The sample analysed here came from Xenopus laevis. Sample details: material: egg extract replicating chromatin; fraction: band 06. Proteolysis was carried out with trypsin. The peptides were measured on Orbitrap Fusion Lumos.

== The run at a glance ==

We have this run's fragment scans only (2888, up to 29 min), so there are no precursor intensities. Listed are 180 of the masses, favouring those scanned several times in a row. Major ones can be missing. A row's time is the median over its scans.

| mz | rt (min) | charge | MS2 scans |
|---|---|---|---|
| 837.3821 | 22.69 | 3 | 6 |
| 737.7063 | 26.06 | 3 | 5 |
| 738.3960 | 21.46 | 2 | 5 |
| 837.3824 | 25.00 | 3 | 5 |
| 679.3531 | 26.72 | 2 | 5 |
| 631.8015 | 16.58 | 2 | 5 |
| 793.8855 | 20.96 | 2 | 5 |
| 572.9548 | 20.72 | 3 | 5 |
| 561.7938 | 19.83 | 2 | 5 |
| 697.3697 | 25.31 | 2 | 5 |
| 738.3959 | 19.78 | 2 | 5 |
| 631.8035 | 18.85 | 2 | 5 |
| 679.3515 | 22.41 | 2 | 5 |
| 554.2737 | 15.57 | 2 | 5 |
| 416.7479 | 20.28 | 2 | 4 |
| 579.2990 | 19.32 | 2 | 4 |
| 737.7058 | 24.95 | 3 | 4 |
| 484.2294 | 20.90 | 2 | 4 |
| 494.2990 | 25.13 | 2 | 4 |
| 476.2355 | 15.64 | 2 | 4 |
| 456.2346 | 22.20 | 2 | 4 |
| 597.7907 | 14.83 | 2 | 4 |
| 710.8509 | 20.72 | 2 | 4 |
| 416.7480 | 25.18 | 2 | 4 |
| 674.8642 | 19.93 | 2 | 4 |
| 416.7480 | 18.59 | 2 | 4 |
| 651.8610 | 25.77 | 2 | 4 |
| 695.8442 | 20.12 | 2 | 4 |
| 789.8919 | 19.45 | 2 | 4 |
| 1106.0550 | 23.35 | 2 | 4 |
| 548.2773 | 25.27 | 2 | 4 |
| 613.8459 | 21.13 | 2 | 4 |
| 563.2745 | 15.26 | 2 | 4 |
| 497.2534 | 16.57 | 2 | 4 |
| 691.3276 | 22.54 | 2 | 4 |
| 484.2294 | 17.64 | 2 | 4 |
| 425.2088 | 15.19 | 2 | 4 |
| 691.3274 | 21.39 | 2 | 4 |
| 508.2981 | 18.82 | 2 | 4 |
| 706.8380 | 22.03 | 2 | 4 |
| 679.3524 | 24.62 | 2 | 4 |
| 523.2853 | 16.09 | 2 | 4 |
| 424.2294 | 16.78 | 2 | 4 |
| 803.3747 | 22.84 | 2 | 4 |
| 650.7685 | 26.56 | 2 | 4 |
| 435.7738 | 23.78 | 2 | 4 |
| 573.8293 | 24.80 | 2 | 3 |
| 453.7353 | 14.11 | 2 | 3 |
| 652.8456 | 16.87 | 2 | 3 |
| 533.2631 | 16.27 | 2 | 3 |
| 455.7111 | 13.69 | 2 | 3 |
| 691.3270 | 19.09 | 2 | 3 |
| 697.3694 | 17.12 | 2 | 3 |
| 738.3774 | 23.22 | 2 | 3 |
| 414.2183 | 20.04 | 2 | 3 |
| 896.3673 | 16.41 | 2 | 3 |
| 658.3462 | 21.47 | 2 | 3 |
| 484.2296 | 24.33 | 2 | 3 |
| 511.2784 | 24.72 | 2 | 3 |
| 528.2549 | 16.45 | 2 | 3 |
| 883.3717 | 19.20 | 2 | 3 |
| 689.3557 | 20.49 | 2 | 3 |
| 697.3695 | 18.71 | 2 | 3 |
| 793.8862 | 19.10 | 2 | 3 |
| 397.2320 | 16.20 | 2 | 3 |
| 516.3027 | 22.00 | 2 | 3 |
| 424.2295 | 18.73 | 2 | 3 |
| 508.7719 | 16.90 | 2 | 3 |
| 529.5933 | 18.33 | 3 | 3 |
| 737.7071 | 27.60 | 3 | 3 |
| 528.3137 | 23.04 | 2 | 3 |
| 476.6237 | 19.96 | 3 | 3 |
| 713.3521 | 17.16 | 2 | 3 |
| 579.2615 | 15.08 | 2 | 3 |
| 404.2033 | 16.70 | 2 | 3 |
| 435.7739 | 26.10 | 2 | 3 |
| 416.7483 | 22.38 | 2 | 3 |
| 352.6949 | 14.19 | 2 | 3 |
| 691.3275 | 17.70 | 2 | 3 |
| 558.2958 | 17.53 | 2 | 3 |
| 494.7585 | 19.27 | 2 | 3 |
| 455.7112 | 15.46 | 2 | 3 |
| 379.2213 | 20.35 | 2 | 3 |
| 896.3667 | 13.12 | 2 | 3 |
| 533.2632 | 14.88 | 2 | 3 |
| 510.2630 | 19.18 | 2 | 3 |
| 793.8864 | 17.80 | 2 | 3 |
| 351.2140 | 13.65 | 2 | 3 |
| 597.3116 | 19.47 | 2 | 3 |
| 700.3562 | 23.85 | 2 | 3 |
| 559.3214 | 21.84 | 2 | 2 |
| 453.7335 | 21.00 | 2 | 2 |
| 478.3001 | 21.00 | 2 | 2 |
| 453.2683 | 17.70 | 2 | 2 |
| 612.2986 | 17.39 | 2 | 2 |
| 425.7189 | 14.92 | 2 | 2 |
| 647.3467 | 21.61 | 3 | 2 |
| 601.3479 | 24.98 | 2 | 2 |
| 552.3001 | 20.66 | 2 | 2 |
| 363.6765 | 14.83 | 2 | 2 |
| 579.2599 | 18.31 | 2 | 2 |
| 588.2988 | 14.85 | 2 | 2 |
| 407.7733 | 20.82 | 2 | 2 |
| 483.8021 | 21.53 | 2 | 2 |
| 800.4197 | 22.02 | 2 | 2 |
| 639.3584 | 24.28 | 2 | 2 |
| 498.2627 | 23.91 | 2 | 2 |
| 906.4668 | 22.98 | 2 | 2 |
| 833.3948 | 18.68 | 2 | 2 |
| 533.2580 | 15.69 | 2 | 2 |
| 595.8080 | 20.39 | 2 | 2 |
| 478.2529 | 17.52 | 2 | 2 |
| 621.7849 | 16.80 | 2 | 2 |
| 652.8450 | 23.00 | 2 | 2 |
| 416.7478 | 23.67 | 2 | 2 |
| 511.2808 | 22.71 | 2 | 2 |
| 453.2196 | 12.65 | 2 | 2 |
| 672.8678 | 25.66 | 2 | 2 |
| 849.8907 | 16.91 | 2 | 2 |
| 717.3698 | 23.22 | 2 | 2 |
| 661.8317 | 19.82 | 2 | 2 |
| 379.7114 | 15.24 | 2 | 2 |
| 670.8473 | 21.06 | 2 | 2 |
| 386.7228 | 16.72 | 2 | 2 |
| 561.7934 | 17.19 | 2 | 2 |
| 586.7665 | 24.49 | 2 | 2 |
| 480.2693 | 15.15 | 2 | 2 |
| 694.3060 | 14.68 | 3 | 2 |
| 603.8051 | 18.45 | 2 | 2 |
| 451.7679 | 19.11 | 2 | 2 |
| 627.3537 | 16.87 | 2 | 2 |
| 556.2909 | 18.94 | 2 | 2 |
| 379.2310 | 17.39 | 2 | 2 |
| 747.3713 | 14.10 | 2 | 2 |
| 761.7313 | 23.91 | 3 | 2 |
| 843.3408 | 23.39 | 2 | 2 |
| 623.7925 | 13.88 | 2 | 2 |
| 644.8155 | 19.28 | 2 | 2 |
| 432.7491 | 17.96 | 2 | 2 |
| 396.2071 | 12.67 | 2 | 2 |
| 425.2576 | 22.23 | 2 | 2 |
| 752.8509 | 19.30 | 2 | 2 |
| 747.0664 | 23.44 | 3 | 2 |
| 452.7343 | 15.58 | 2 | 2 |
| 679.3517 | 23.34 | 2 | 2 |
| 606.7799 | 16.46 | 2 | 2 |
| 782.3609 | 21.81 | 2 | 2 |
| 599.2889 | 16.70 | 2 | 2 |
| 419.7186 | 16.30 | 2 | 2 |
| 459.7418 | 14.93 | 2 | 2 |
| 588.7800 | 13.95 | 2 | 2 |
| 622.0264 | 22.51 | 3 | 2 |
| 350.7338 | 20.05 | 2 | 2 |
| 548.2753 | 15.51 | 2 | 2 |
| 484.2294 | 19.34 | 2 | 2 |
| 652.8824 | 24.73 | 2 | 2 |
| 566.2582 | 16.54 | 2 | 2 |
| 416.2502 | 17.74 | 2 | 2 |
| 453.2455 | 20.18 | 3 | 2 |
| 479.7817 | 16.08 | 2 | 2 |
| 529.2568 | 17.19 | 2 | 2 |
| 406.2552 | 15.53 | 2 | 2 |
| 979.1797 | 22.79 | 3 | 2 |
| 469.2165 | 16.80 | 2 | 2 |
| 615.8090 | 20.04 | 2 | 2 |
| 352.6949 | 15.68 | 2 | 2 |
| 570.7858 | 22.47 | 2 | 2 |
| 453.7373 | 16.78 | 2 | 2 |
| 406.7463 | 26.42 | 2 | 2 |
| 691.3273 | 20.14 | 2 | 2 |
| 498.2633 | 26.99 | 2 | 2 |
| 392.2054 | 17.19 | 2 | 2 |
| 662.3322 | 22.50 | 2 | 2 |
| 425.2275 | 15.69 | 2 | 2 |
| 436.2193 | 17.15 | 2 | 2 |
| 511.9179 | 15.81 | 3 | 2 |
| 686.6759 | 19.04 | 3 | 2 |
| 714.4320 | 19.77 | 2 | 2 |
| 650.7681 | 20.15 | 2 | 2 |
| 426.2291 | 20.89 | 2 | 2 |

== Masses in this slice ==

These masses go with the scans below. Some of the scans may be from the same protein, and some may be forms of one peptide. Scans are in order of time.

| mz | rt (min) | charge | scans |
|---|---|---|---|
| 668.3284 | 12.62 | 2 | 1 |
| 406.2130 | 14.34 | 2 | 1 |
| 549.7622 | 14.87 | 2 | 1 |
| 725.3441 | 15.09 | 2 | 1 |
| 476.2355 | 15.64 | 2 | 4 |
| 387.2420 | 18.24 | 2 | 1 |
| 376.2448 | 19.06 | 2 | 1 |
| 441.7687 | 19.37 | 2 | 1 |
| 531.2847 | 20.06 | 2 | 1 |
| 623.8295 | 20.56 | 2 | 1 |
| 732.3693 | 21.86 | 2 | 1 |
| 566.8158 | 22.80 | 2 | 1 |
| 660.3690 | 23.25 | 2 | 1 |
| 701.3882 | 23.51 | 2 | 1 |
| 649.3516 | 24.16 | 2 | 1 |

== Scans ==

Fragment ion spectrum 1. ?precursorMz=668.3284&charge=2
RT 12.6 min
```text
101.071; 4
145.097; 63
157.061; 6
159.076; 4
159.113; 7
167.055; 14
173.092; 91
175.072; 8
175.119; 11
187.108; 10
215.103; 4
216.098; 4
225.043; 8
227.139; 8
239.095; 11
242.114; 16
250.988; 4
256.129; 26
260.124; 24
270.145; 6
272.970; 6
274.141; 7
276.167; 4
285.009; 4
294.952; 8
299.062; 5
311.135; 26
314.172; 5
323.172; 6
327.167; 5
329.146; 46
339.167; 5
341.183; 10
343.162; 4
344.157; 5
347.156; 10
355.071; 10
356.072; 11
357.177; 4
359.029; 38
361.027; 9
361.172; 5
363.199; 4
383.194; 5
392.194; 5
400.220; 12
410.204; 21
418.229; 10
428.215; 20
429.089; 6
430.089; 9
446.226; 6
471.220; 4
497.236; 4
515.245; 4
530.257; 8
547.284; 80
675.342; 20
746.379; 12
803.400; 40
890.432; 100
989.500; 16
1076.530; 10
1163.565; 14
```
Peaks accounted for: 175.119 -> y(1) +R, 276.167 -> y(2) +T, 363.199 -> y(3) +S, 547.284 -> y(5) +PS, 675.342 -> y(6) +Q, 746.379 -> y(7) +A, 803.400 -> y(8) +G, 890.432 -> y(9) +S, 989.500 -> y(10) +V, 1076.530 -> y(11) +S, 1163.565 -> y(12) +S, 173.092 -> b(2) +TA, 260.124 -> b(3) +S, 347.156 -> b(4) +S, 446.226 -> b(5) +V, 530.257 -> y(5)-NH3, 242.114 -> b(3)-H2O, 329.146 -> b(4)-H2O, 428.215 -> b(5)-H2O, 515.245 -> b(6)-H2O, 145.097 -> a(2), 418.229 -> a(5), 157.061 -> internal SS-H2O, 159.076 -> internal AS, 159.113 -> internal SV-CO, 175.072 -> internal SS, 187.108 -> internal SV, 216.098 -> internal SGA, 256.129 -> internal SSV-H2O, 274.141 -> internal SSV, 344.157 -> internal SGAQ, 361.172 -> internal SSVS, 101.071 -> imm(Q)
Putative peptide: TASSVSGAQPSSTR 0.99
Protein: Mdm2-binding protein (mtbp, Q6NRW0)

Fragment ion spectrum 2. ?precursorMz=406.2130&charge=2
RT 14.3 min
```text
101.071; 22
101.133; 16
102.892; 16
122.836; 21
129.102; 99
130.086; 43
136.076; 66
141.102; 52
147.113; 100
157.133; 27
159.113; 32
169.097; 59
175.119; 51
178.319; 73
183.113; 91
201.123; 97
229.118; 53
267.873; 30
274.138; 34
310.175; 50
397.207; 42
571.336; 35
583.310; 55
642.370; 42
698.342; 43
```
Peaks accounted for: 147.113 -> y(1) +K, 310.175 -> y(2) +Y, 397.207 -> y(3) +S, 583.310 -> y(5) +SV, 698.342 -> y(6) +D, 229.118 -> b(2) +LD, 129.102 -> y(1)-H2O, 130.086 -> y(1)-NH3, 201.123 -> a(2), 274.138 -> internal SVS, 136.076 -> imm(Y)
Putative peptide: LDSVSYK 0.98
Protein: Mdm2-binding protein (mtbp, Q6NRW0)

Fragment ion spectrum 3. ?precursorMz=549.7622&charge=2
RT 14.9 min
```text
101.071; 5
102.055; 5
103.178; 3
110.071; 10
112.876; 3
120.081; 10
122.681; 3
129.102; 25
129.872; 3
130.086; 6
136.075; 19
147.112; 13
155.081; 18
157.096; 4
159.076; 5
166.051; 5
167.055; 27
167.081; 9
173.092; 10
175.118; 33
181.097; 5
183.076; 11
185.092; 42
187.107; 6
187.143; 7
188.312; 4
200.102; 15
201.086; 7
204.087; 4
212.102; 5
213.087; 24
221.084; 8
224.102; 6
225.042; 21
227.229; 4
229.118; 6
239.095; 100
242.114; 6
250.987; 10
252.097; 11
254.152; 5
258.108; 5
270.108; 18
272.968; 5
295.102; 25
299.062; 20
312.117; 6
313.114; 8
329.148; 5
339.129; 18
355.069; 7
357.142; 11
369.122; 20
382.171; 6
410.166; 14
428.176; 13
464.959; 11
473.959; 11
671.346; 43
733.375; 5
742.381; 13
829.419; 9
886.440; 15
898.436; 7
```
Peaks accounted for: 175.118 -> y(1) +R, 671.346 -> y(6), 742.381 -> y(7) +A, 829.419 -> y(8) +S, 886.440 -> y(9) +G, 213.087 -> b(2) +DP, 270.108 -> b(3) +G, 357.142 -> b(4) +S, 428.176 -> b(5) +A, 252.097 -> b(3)-H2O, 339.129 -> b(4)-H2O, 410.166 -> b(5)-H2O, 185.092 -> a(2), 242.114 -> a(3)
Putative peptide: DPGSAPNLGDR 0.99
Protein: DNA polymerase (pold1.L, Q642R8)

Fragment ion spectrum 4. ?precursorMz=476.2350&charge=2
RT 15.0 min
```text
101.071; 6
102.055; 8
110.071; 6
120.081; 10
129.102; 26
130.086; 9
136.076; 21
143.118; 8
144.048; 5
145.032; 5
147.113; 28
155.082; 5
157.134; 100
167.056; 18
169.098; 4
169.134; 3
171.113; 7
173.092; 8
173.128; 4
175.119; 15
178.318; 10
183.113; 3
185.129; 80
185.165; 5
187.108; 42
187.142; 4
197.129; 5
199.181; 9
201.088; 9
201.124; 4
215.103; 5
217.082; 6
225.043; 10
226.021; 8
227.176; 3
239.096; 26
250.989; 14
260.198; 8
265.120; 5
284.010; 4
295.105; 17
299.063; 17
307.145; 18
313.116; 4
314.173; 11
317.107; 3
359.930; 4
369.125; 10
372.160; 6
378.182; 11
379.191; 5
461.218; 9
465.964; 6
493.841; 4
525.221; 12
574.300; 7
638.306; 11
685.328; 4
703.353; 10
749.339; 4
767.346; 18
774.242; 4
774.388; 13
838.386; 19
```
Peaks accounted for: 147.113 -> y(1) +K, 307.145 -> y(2) +C(+57.02), 378.182 -> y(3) +A, 525.221 -> y(4) +M(+15.99), 638.306 -> y(5) +L, 767.346 -> y(6) +E, 838.386 -> y(7) +A, 185.129 -> b(2) +IA, 314.173 -> b(3) +E, 574.300 -> b(5) +LM(+15.99), 129.102 -> y(1)-H2O, 130.086 -> y(1)-NH3, 461.218 -> y(4)-CH4SO, 703.353 -> y(6)-CH4SO, 749.339 -> y(6)-H2O, 774.388 -> y(7)-CH4SO, 157.134 -> a(2), 173.092 -> internal AE-CO, 201.088 -> internal AE, 102.055 -> imm(E)
Putative peptide: IAELM(+15.99)AC(+57.02)K 0.99
Protein: LOW QUALITY PROTEIN: microcephalin-like (LOC108716177, A0A8J1KSD0)

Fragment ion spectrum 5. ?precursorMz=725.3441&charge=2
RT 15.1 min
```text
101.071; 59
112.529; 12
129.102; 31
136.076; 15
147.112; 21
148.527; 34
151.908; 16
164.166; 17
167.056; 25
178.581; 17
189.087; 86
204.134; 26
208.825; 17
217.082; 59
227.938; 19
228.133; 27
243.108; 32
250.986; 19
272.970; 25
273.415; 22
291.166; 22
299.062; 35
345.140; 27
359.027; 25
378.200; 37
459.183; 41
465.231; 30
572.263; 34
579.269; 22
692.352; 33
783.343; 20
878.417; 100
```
Peaks accounted for: 147.112 -> y(1) +K, 204.134 -> y(2) +G, 291.166 -> y(3) +S, 378.200 -> y(4) +S, 465.231 -> y(5) +S, 579.269 -> y(6) +N, 692.352 -> y(7) +L, 878.417 -> y(9) +GE, 217.082 -> b(2) +SE, 345.140 -> b(3) +Q, 459.183 -> b(4) +N, 572.263 -> b(5) +L, 129.102 -> y(1)-H2O, 189.087 -> a(2), 228.133 -> internal NL, 243.108 -> internal QN, 101.071 -> imm(Q)
Putative peptide: SEQNLGELNSSSGK 0.99
Protein: LOW QUALITY PROTEIN: microcephalin-like (LOC108716177, A0A8J1KSD0)

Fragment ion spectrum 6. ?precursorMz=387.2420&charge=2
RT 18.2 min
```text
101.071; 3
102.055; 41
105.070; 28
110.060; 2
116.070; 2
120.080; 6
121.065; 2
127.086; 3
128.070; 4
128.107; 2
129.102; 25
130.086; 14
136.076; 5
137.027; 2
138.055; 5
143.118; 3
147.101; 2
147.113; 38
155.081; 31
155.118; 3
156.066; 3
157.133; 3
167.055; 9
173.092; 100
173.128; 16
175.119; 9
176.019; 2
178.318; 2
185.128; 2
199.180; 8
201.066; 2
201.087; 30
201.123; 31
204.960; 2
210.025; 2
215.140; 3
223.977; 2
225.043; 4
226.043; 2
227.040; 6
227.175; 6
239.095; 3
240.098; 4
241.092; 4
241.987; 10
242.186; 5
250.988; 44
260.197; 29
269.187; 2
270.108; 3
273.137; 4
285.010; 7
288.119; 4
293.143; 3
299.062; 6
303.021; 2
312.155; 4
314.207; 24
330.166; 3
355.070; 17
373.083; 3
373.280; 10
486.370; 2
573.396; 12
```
Peaks accounted for: 147.113 -> y(1) +K, 260.197 -> y(2) +L, 373.280 -> y(3) +L, 573.396 -> y(5) +SI, 201.087 -> b(2) +AE, 288.119 -> b(3) +S, 129.102 -> y(1)-H2O, 130.086 -> y(1)-NH3, 242.186 -> y(2)-H2O, 270.108 -> b(3)-H2O, 173.092 -> a(2), 312.155 -> internal ESI-H2O, 314.207 -> internal SIL, 330.166 -> internal ESI, 102.055 -> imm(E)
Putative peptide: AESILLK 0.95
Protein: DNA polymerase (pold1.L, Q642R8)

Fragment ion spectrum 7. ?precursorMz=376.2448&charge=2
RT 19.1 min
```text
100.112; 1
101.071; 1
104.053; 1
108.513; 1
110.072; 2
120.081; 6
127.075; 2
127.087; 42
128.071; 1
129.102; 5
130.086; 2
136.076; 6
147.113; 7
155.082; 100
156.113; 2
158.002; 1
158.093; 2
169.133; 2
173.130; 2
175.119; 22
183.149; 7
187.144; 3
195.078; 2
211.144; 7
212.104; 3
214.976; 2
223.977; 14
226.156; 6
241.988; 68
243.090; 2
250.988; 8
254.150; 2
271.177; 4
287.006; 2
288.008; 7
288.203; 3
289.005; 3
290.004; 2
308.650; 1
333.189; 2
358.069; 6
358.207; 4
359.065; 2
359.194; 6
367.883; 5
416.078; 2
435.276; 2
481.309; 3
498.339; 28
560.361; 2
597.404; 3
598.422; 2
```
Peaks accounted for: 175.119 -> y(1) +R, 288.203 -> y(2) +I, 498.339 -> y(4) +PI, 597.404 -> y(5) +V, 155.082 -> b(2) +GP, 254.150 -> b(3) +V, 158.093 -> y(1)-NH3, 271.177 -> y(2)-NH3, 481.309 -> y(4)-NH3, 333.189 -> b(4)-H2O, 127.087 -> a(2), 226.156 -> a(3), 183.149 -> internal PI-CO, 211.144 -> internal PI
Putative peptide: GPVPIIR 0.75; or anything else 0.25
Protein: DNA polymerase (pold1.L, Q642R8), if the peptide is right

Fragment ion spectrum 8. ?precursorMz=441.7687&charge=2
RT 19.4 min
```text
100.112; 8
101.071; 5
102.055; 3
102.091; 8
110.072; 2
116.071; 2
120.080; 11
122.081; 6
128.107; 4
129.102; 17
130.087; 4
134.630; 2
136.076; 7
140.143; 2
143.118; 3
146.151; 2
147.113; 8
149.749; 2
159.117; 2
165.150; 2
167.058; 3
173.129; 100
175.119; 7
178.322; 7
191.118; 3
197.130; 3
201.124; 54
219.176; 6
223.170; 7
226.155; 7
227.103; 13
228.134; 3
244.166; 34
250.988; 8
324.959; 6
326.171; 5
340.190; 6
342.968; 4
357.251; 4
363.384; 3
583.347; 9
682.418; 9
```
Peaks accounted for: 147.113 -> y(1) +K, 244.166 -> y(2) +P, 357.251 -> y(3) +I, 583.347 -> y(5) +PE, 682.418 -> y(6) +V, 201.124 -> b(2) +TV, 129.102 -> y(1)-H2O, 130.087 -> y(1)-NH3, 226.155 -> y(2)-H2O, 173.129 -> a(2), 197.130 -> internal VP, 227.103 -> internal PE, 326.171 -> internal VPE, 340.190 -> internal PEI, 102.055 -> imm(E)
Putative peptide: TVVPEIPK 0.99
Protein: LOW QUALITY PROTEIN: microcephalin-like (LOC108716177, A0A8J1KSD0)

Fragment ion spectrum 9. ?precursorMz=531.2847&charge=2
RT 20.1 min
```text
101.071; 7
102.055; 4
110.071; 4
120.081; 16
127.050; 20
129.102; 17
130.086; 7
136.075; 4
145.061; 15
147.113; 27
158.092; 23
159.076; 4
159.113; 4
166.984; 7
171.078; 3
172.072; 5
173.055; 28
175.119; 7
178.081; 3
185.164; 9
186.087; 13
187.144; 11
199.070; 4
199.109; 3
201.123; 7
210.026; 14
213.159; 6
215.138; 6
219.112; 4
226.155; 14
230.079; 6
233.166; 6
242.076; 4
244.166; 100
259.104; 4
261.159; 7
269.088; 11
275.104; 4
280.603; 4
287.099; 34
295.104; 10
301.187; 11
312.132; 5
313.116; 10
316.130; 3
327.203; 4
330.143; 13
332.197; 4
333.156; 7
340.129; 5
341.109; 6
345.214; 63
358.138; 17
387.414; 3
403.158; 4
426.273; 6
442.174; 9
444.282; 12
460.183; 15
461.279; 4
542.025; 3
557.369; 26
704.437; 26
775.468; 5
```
Peaks accounted for: 147.113 -> y(1) +K, 244.166 -> y(2) +P, 345.214 -> y(3) +T, 444.282 -> y(4) +V, 557.369 -> y(5) +L, 704.437 -> y(6) +F, 775.468 -> y(7) +A, 173.055 -> b(2) +GD, 287.099 -> b(3) +N, 358.138 -> b(4) +A, 129.102 -> y(1)-H2O, 130.086 -> y(1)-NH3, 226.155 -> y(2)-H2O, 327.203 -> y(3)-H2O, 426.273 -> y(4)-H2O, 269.088 -> b(3)-H2O, 340.129 -> b(4)-H2O, 341.109 -> b(4)-NH3, 145.061 -> a(2), 259.104 -> a(3), 330.143 -> a(4), 158.092 -> internal NA-CO, 185.164 -> internal LV-CO, 186.087 -> internal NA, 199.109 -> internal TP, 201.123 -> internal VT, 213.159 -> internal LV, 219.112 -> internal AF, 230.079 -> internal DN, 233.166 -> internal FL-CO, 261.159 -> internal FL, 332.197 -> internal AFL, 333.156 -> internal NAF, 461.279 -> internal FLVT, 120.081 -> imm(F)
Putative peptide: GDNAFLVTPK 0.99
Protein: Mdm2-binding protein (mtbp, Q6NRW0)

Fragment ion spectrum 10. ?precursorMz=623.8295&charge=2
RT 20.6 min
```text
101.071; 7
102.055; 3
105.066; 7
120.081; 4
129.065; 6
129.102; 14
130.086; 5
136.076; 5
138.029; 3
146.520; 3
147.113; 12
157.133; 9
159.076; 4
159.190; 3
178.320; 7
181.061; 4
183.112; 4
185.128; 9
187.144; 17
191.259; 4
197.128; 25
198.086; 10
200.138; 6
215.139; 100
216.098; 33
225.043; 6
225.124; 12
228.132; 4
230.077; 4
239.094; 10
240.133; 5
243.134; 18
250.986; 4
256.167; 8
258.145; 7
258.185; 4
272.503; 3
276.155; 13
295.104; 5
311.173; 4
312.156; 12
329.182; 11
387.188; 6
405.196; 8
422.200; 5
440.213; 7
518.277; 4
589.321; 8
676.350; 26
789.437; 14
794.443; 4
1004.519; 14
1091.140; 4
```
Peaks accounted for: 147.113 -> y(1) +K, 276.155 -> y(2) +E, 405.196 -> y(3) +E, 518.277 -> y(4) +L, 589.321 -> y(5) +A, 676.350 -> y(6) +S, 789.437 -> y(7) +L, 1004.519 -> y(9) +SQ, 243.134 -> b(2) +EI, 129.102 -> y(1)-H2O, 130.086 -> y(1)-NH3, 258.145 -> y(2)-H2O, 387.188 -> y(3)-H2O, 225.124 -> b(2)-H2O, 312.156 -> b(3)-H2O, 440.213 -> b(4)-H2O, 102.055 -> a(1), 215.139 -> a(2), 157.133 -> internal AL-CO, 159.076 -> internal SA, 185.128 -> internal AL, 198.086 -> internal SQ-H2O, 216.098 -> internal SQ, 311.173 -> internal ISQ-H2O, 329.182 -> internal ISQ, 101.071 -> imm(Q)
Putative peptide: EISQLSALEEK 0.99
Protein: DNA polymerase (pold1.L, Q642R8)

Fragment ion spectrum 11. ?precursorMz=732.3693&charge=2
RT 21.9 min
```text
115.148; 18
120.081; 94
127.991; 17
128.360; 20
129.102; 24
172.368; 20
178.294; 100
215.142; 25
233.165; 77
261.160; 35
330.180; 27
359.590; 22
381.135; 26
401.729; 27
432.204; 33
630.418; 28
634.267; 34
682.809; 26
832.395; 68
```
Peaks accounted for: 432.204 -> y(3) +C(+57.02)PR, 634.267 -> y(5) +SD, 832.395 -> y(7) +VV, 261.160 -> b(2) +FL, 330.180 -> b(3)-H2O, 233.165 -> a(2), 120.081 -> imm(F)
Putative peptide: FLSANVVVSDC(+57.02)PR 0.90
Protein: Mdm2-binding protein (mtbp, Q6NRW0)

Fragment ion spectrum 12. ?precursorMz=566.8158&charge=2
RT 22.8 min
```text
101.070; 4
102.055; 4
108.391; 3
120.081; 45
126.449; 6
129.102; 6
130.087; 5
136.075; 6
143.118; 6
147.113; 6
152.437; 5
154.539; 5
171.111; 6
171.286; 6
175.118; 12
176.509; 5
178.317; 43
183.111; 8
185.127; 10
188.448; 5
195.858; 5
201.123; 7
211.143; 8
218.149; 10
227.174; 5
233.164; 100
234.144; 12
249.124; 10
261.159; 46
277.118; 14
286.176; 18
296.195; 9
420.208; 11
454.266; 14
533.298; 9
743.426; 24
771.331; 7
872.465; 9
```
Peaks accounted for: 147.113 -> y(1) +K, 234.144 -> y(2) +S, 420.208 -> y(4) +GE, 533.298 -> y(5) +L, 743.426 -> y(7) +PI, 872.465 -> y(8) +E, 261.159 -> b(2) +IF, 129.102 -> y(1)-H2O, 130.087 -> y(1)-NH3, 233.164 -> a(2), 143.118 -> internal LG-CO, 171.111 -> internal LG, 211.143 -> internal PI, 227.174 -> internal IL, 249.124 -> internal FE-CO, 277.118 -> internal FE, 102.055 -> imm(E), 120.081 -> imm(F)
Putative peptide: IFEPILGESK 0.99
Protein: DNA polymerase (pold1.L, Q642R8)

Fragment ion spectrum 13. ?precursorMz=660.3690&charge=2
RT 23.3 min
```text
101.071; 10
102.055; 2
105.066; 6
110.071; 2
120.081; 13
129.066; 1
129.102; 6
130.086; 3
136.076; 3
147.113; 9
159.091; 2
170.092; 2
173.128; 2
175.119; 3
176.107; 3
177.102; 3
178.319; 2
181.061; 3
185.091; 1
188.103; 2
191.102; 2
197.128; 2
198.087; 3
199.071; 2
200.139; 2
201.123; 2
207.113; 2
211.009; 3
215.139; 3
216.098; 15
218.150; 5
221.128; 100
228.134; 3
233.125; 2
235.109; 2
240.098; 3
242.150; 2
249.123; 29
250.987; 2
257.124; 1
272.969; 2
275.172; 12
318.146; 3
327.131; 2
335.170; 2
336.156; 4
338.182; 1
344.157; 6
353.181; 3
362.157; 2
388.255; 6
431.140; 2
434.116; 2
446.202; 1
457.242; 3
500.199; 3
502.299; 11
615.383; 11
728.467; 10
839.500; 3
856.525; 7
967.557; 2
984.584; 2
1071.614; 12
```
Peaks accounted for: 147.113 -> y(1) +K, 218.150 -> y(2) +A, 275.172 -> y(3) +G, 388.255 -> y(4) +L, 502.299 -> y(5) +N, 615.383 -> y(6) +L, 728.467 -> y(7) +L, 856.525 -> y(8) +Q, 984.584 -> y(9) +Q, 1071.614 -> y(10) +S, 249.123 -> b(2) +TF, 336.156 -> b(3) +S, 129.102 -> y(1)-H2O, 130.086 -> y(1)-NH3, 200.139 -> y(2)-H2O, 201.123 -> y(2)-NH3, 839.500 -> y(8)-NH3, 967.557 -> y(9)-NH3, 318.146 -> b(3)-H2O, 446.202 -> b(4)-H2O, 221.128 -> a(2), 129.066 -> internal GA, 188.103 -> internal SQ-CO, 198.087 -> internal SQ-H2O, 207.113 -> internal FS-CO, 216.098 -> internal SQ, 228.134 -> internal LN, 235.109 -> internal FS, 242.150 -> internal QL, 257.124 -> internal QQ, 344.157 -> internal SQQ, 457.242 -> internal SQQL, 101.071 -> imm(Q), 120.081 -> imm(F)
Putative peptide: TFSQQLLNLGAK 0.99
Protein: LOW QUALITY PROTEIN: microcephalin-like (LOC108716177, A0A8J1KSD0)

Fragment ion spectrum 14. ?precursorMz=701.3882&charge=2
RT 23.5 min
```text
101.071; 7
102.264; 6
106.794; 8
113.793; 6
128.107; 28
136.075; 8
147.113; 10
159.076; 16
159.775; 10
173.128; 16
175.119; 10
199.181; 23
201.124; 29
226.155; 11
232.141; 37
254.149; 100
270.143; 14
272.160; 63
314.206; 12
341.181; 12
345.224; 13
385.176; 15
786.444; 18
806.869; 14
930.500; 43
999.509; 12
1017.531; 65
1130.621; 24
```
Peaks accounted for: 175.119 -> y(1) +R, 232.141 -> y(2) +G, 345.224 -> y(3) +L, 786.444 -> y(7), 930.500 -> y(9) +GS, 1017.531 -> y(10) +S, 1130.621 -> y(11) +L, 159.076 -> b(2) +AS, 272.160 -> b(3) +I, 254.149 -> b(3)-H2O, 173.128 -> internal SI-CO, 201.124 -> internal SI, 314.206 -> internal SIL, 101.071 -> imm(Q)
Putative peptide: ASILSGSAEQLLGR 0.99
Protein: Mdm2-binding protein (mtbp, Q6NRW0)

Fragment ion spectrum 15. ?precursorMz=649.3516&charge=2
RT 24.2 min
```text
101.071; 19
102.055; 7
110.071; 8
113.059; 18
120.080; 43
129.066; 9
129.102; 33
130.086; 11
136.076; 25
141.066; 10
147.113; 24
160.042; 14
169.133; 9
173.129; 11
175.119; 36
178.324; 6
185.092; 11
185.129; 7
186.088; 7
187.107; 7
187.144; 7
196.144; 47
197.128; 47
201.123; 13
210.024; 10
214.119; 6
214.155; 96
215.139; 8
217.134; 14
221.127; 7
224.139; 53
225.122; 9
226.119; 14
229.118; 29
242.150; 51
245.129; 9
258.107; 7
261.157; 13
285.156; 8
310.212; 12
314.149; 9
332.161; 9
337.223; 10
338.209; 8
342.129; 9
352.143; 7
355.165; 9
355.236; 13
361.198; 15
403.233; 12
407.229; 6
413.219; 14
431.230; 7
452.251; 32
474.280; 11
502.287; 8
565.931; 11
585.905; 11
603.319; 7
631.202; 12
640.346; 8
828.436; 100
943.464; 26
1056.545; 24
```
Peaks accounted for: 175.119 -> y(1) +R, 361.198 -> y(2) +W, 474.280 -> y(3) +L, 603.319 -> y(4) +E, 828.436 -> y(6) +PQ, 943.464 -> y(7) +D, 1056.545 -> y(8) +I, 242.150 -> b(2) +QL, 355.236 -> b(3) +I, 224.139 -> b(2)-H2O, 225.122 -> b(2)-NH3, 337.223 -> b(3)-H2O, 338.209 -> b(3)-NH3, 452.251 -> b(4)-H2O, 101.071 -> a(1), 214.155 -> a(2), 640.346 -> precursor-H2O²⁺, 201.123 -> internal ID-CO, 226.119 -> internal PQ, 229.118 -> internal ID, 258.107 -> internal QE, 102.055 -> imm(E)
Putative peptide: QLIDPQELWR 0.99
Protein: Mdm2-binding protein (mtbp, Q6NRW0)

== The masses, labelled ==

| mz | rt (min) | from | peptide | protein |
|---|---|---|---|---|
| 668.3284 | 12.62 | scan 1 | TASSVSGAQPSSTR | mtbp |
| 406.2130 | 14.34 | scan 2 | LDSVSYK | mtbp |
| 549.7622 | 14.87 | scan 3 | DPGSAPNLGDR | pold1.L |
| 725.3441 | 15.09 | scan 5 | SEQNLGELNSSSGK | LOW QUALITY PROTEIN: microcephalin-like (A0A8J1KSD0) |
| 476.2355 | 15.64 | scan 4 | IAELM(+15.99)AC(+57.02)K | LOW QUALITY PROTEIN: microcephalin-like (A0A8J1KSD0) |
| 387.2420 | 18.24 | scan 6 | AESILLK | pold1.L |
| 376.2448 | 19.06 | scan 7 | GPVPIIR (uncertain) | pold1.L, if the peptide is right |
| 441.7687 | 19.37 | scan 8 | TVVPEIPK | LOW QUALITY PROTEIN: microcephalin-like (A0A8J1KSD0) |
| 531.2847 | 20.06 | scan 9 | GDNAFLVTPK | mtbp |
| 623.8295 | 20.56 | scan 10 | EISQLSALEEK | pold1.L |
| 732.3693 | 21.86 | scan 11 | FLSANVVVSDC(+57.02)PR | mtbp |
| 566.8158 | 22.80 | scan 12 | IFEPILGESK | pold1.L |
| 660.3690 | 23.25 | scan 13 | TFSQQLLNLGAK | LOW QUALITY PROTEIN: microcephalin-like (A0A8J1KSD0) |
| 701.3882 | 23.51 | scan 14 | ASILSGSAEQLLGR | mtbp |
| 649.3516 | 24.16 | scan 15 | QLIDPQELWR | mtbp |

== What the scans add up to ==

- Scans 1, 2, 9, 11, 14 and 15: 6 peptides of Mdm2-binding protein (mtbp, Q6NRW0). These scans cover residues 195-217, 489-495, 541-554, 592-601 and 744-757 of its 860 residues.
- Scans 3, 6, 10 and 12: 4 peptides of DNA polymerase (pold1.L, Q642R8). These scans cover residues 916-926, 974-990 and 1045-1055 of its 1109 residues. Scan 7 may belong here too.
- Scans 4, 5, 8 and 13: 4 peptides of LOW QUALITY PROTEIN: microcephalin-like (LOC108716177, A0A8J1KSD0). These scans cover residues 37-48, 377-384, 448-461 and 559-566 of its 819 residues.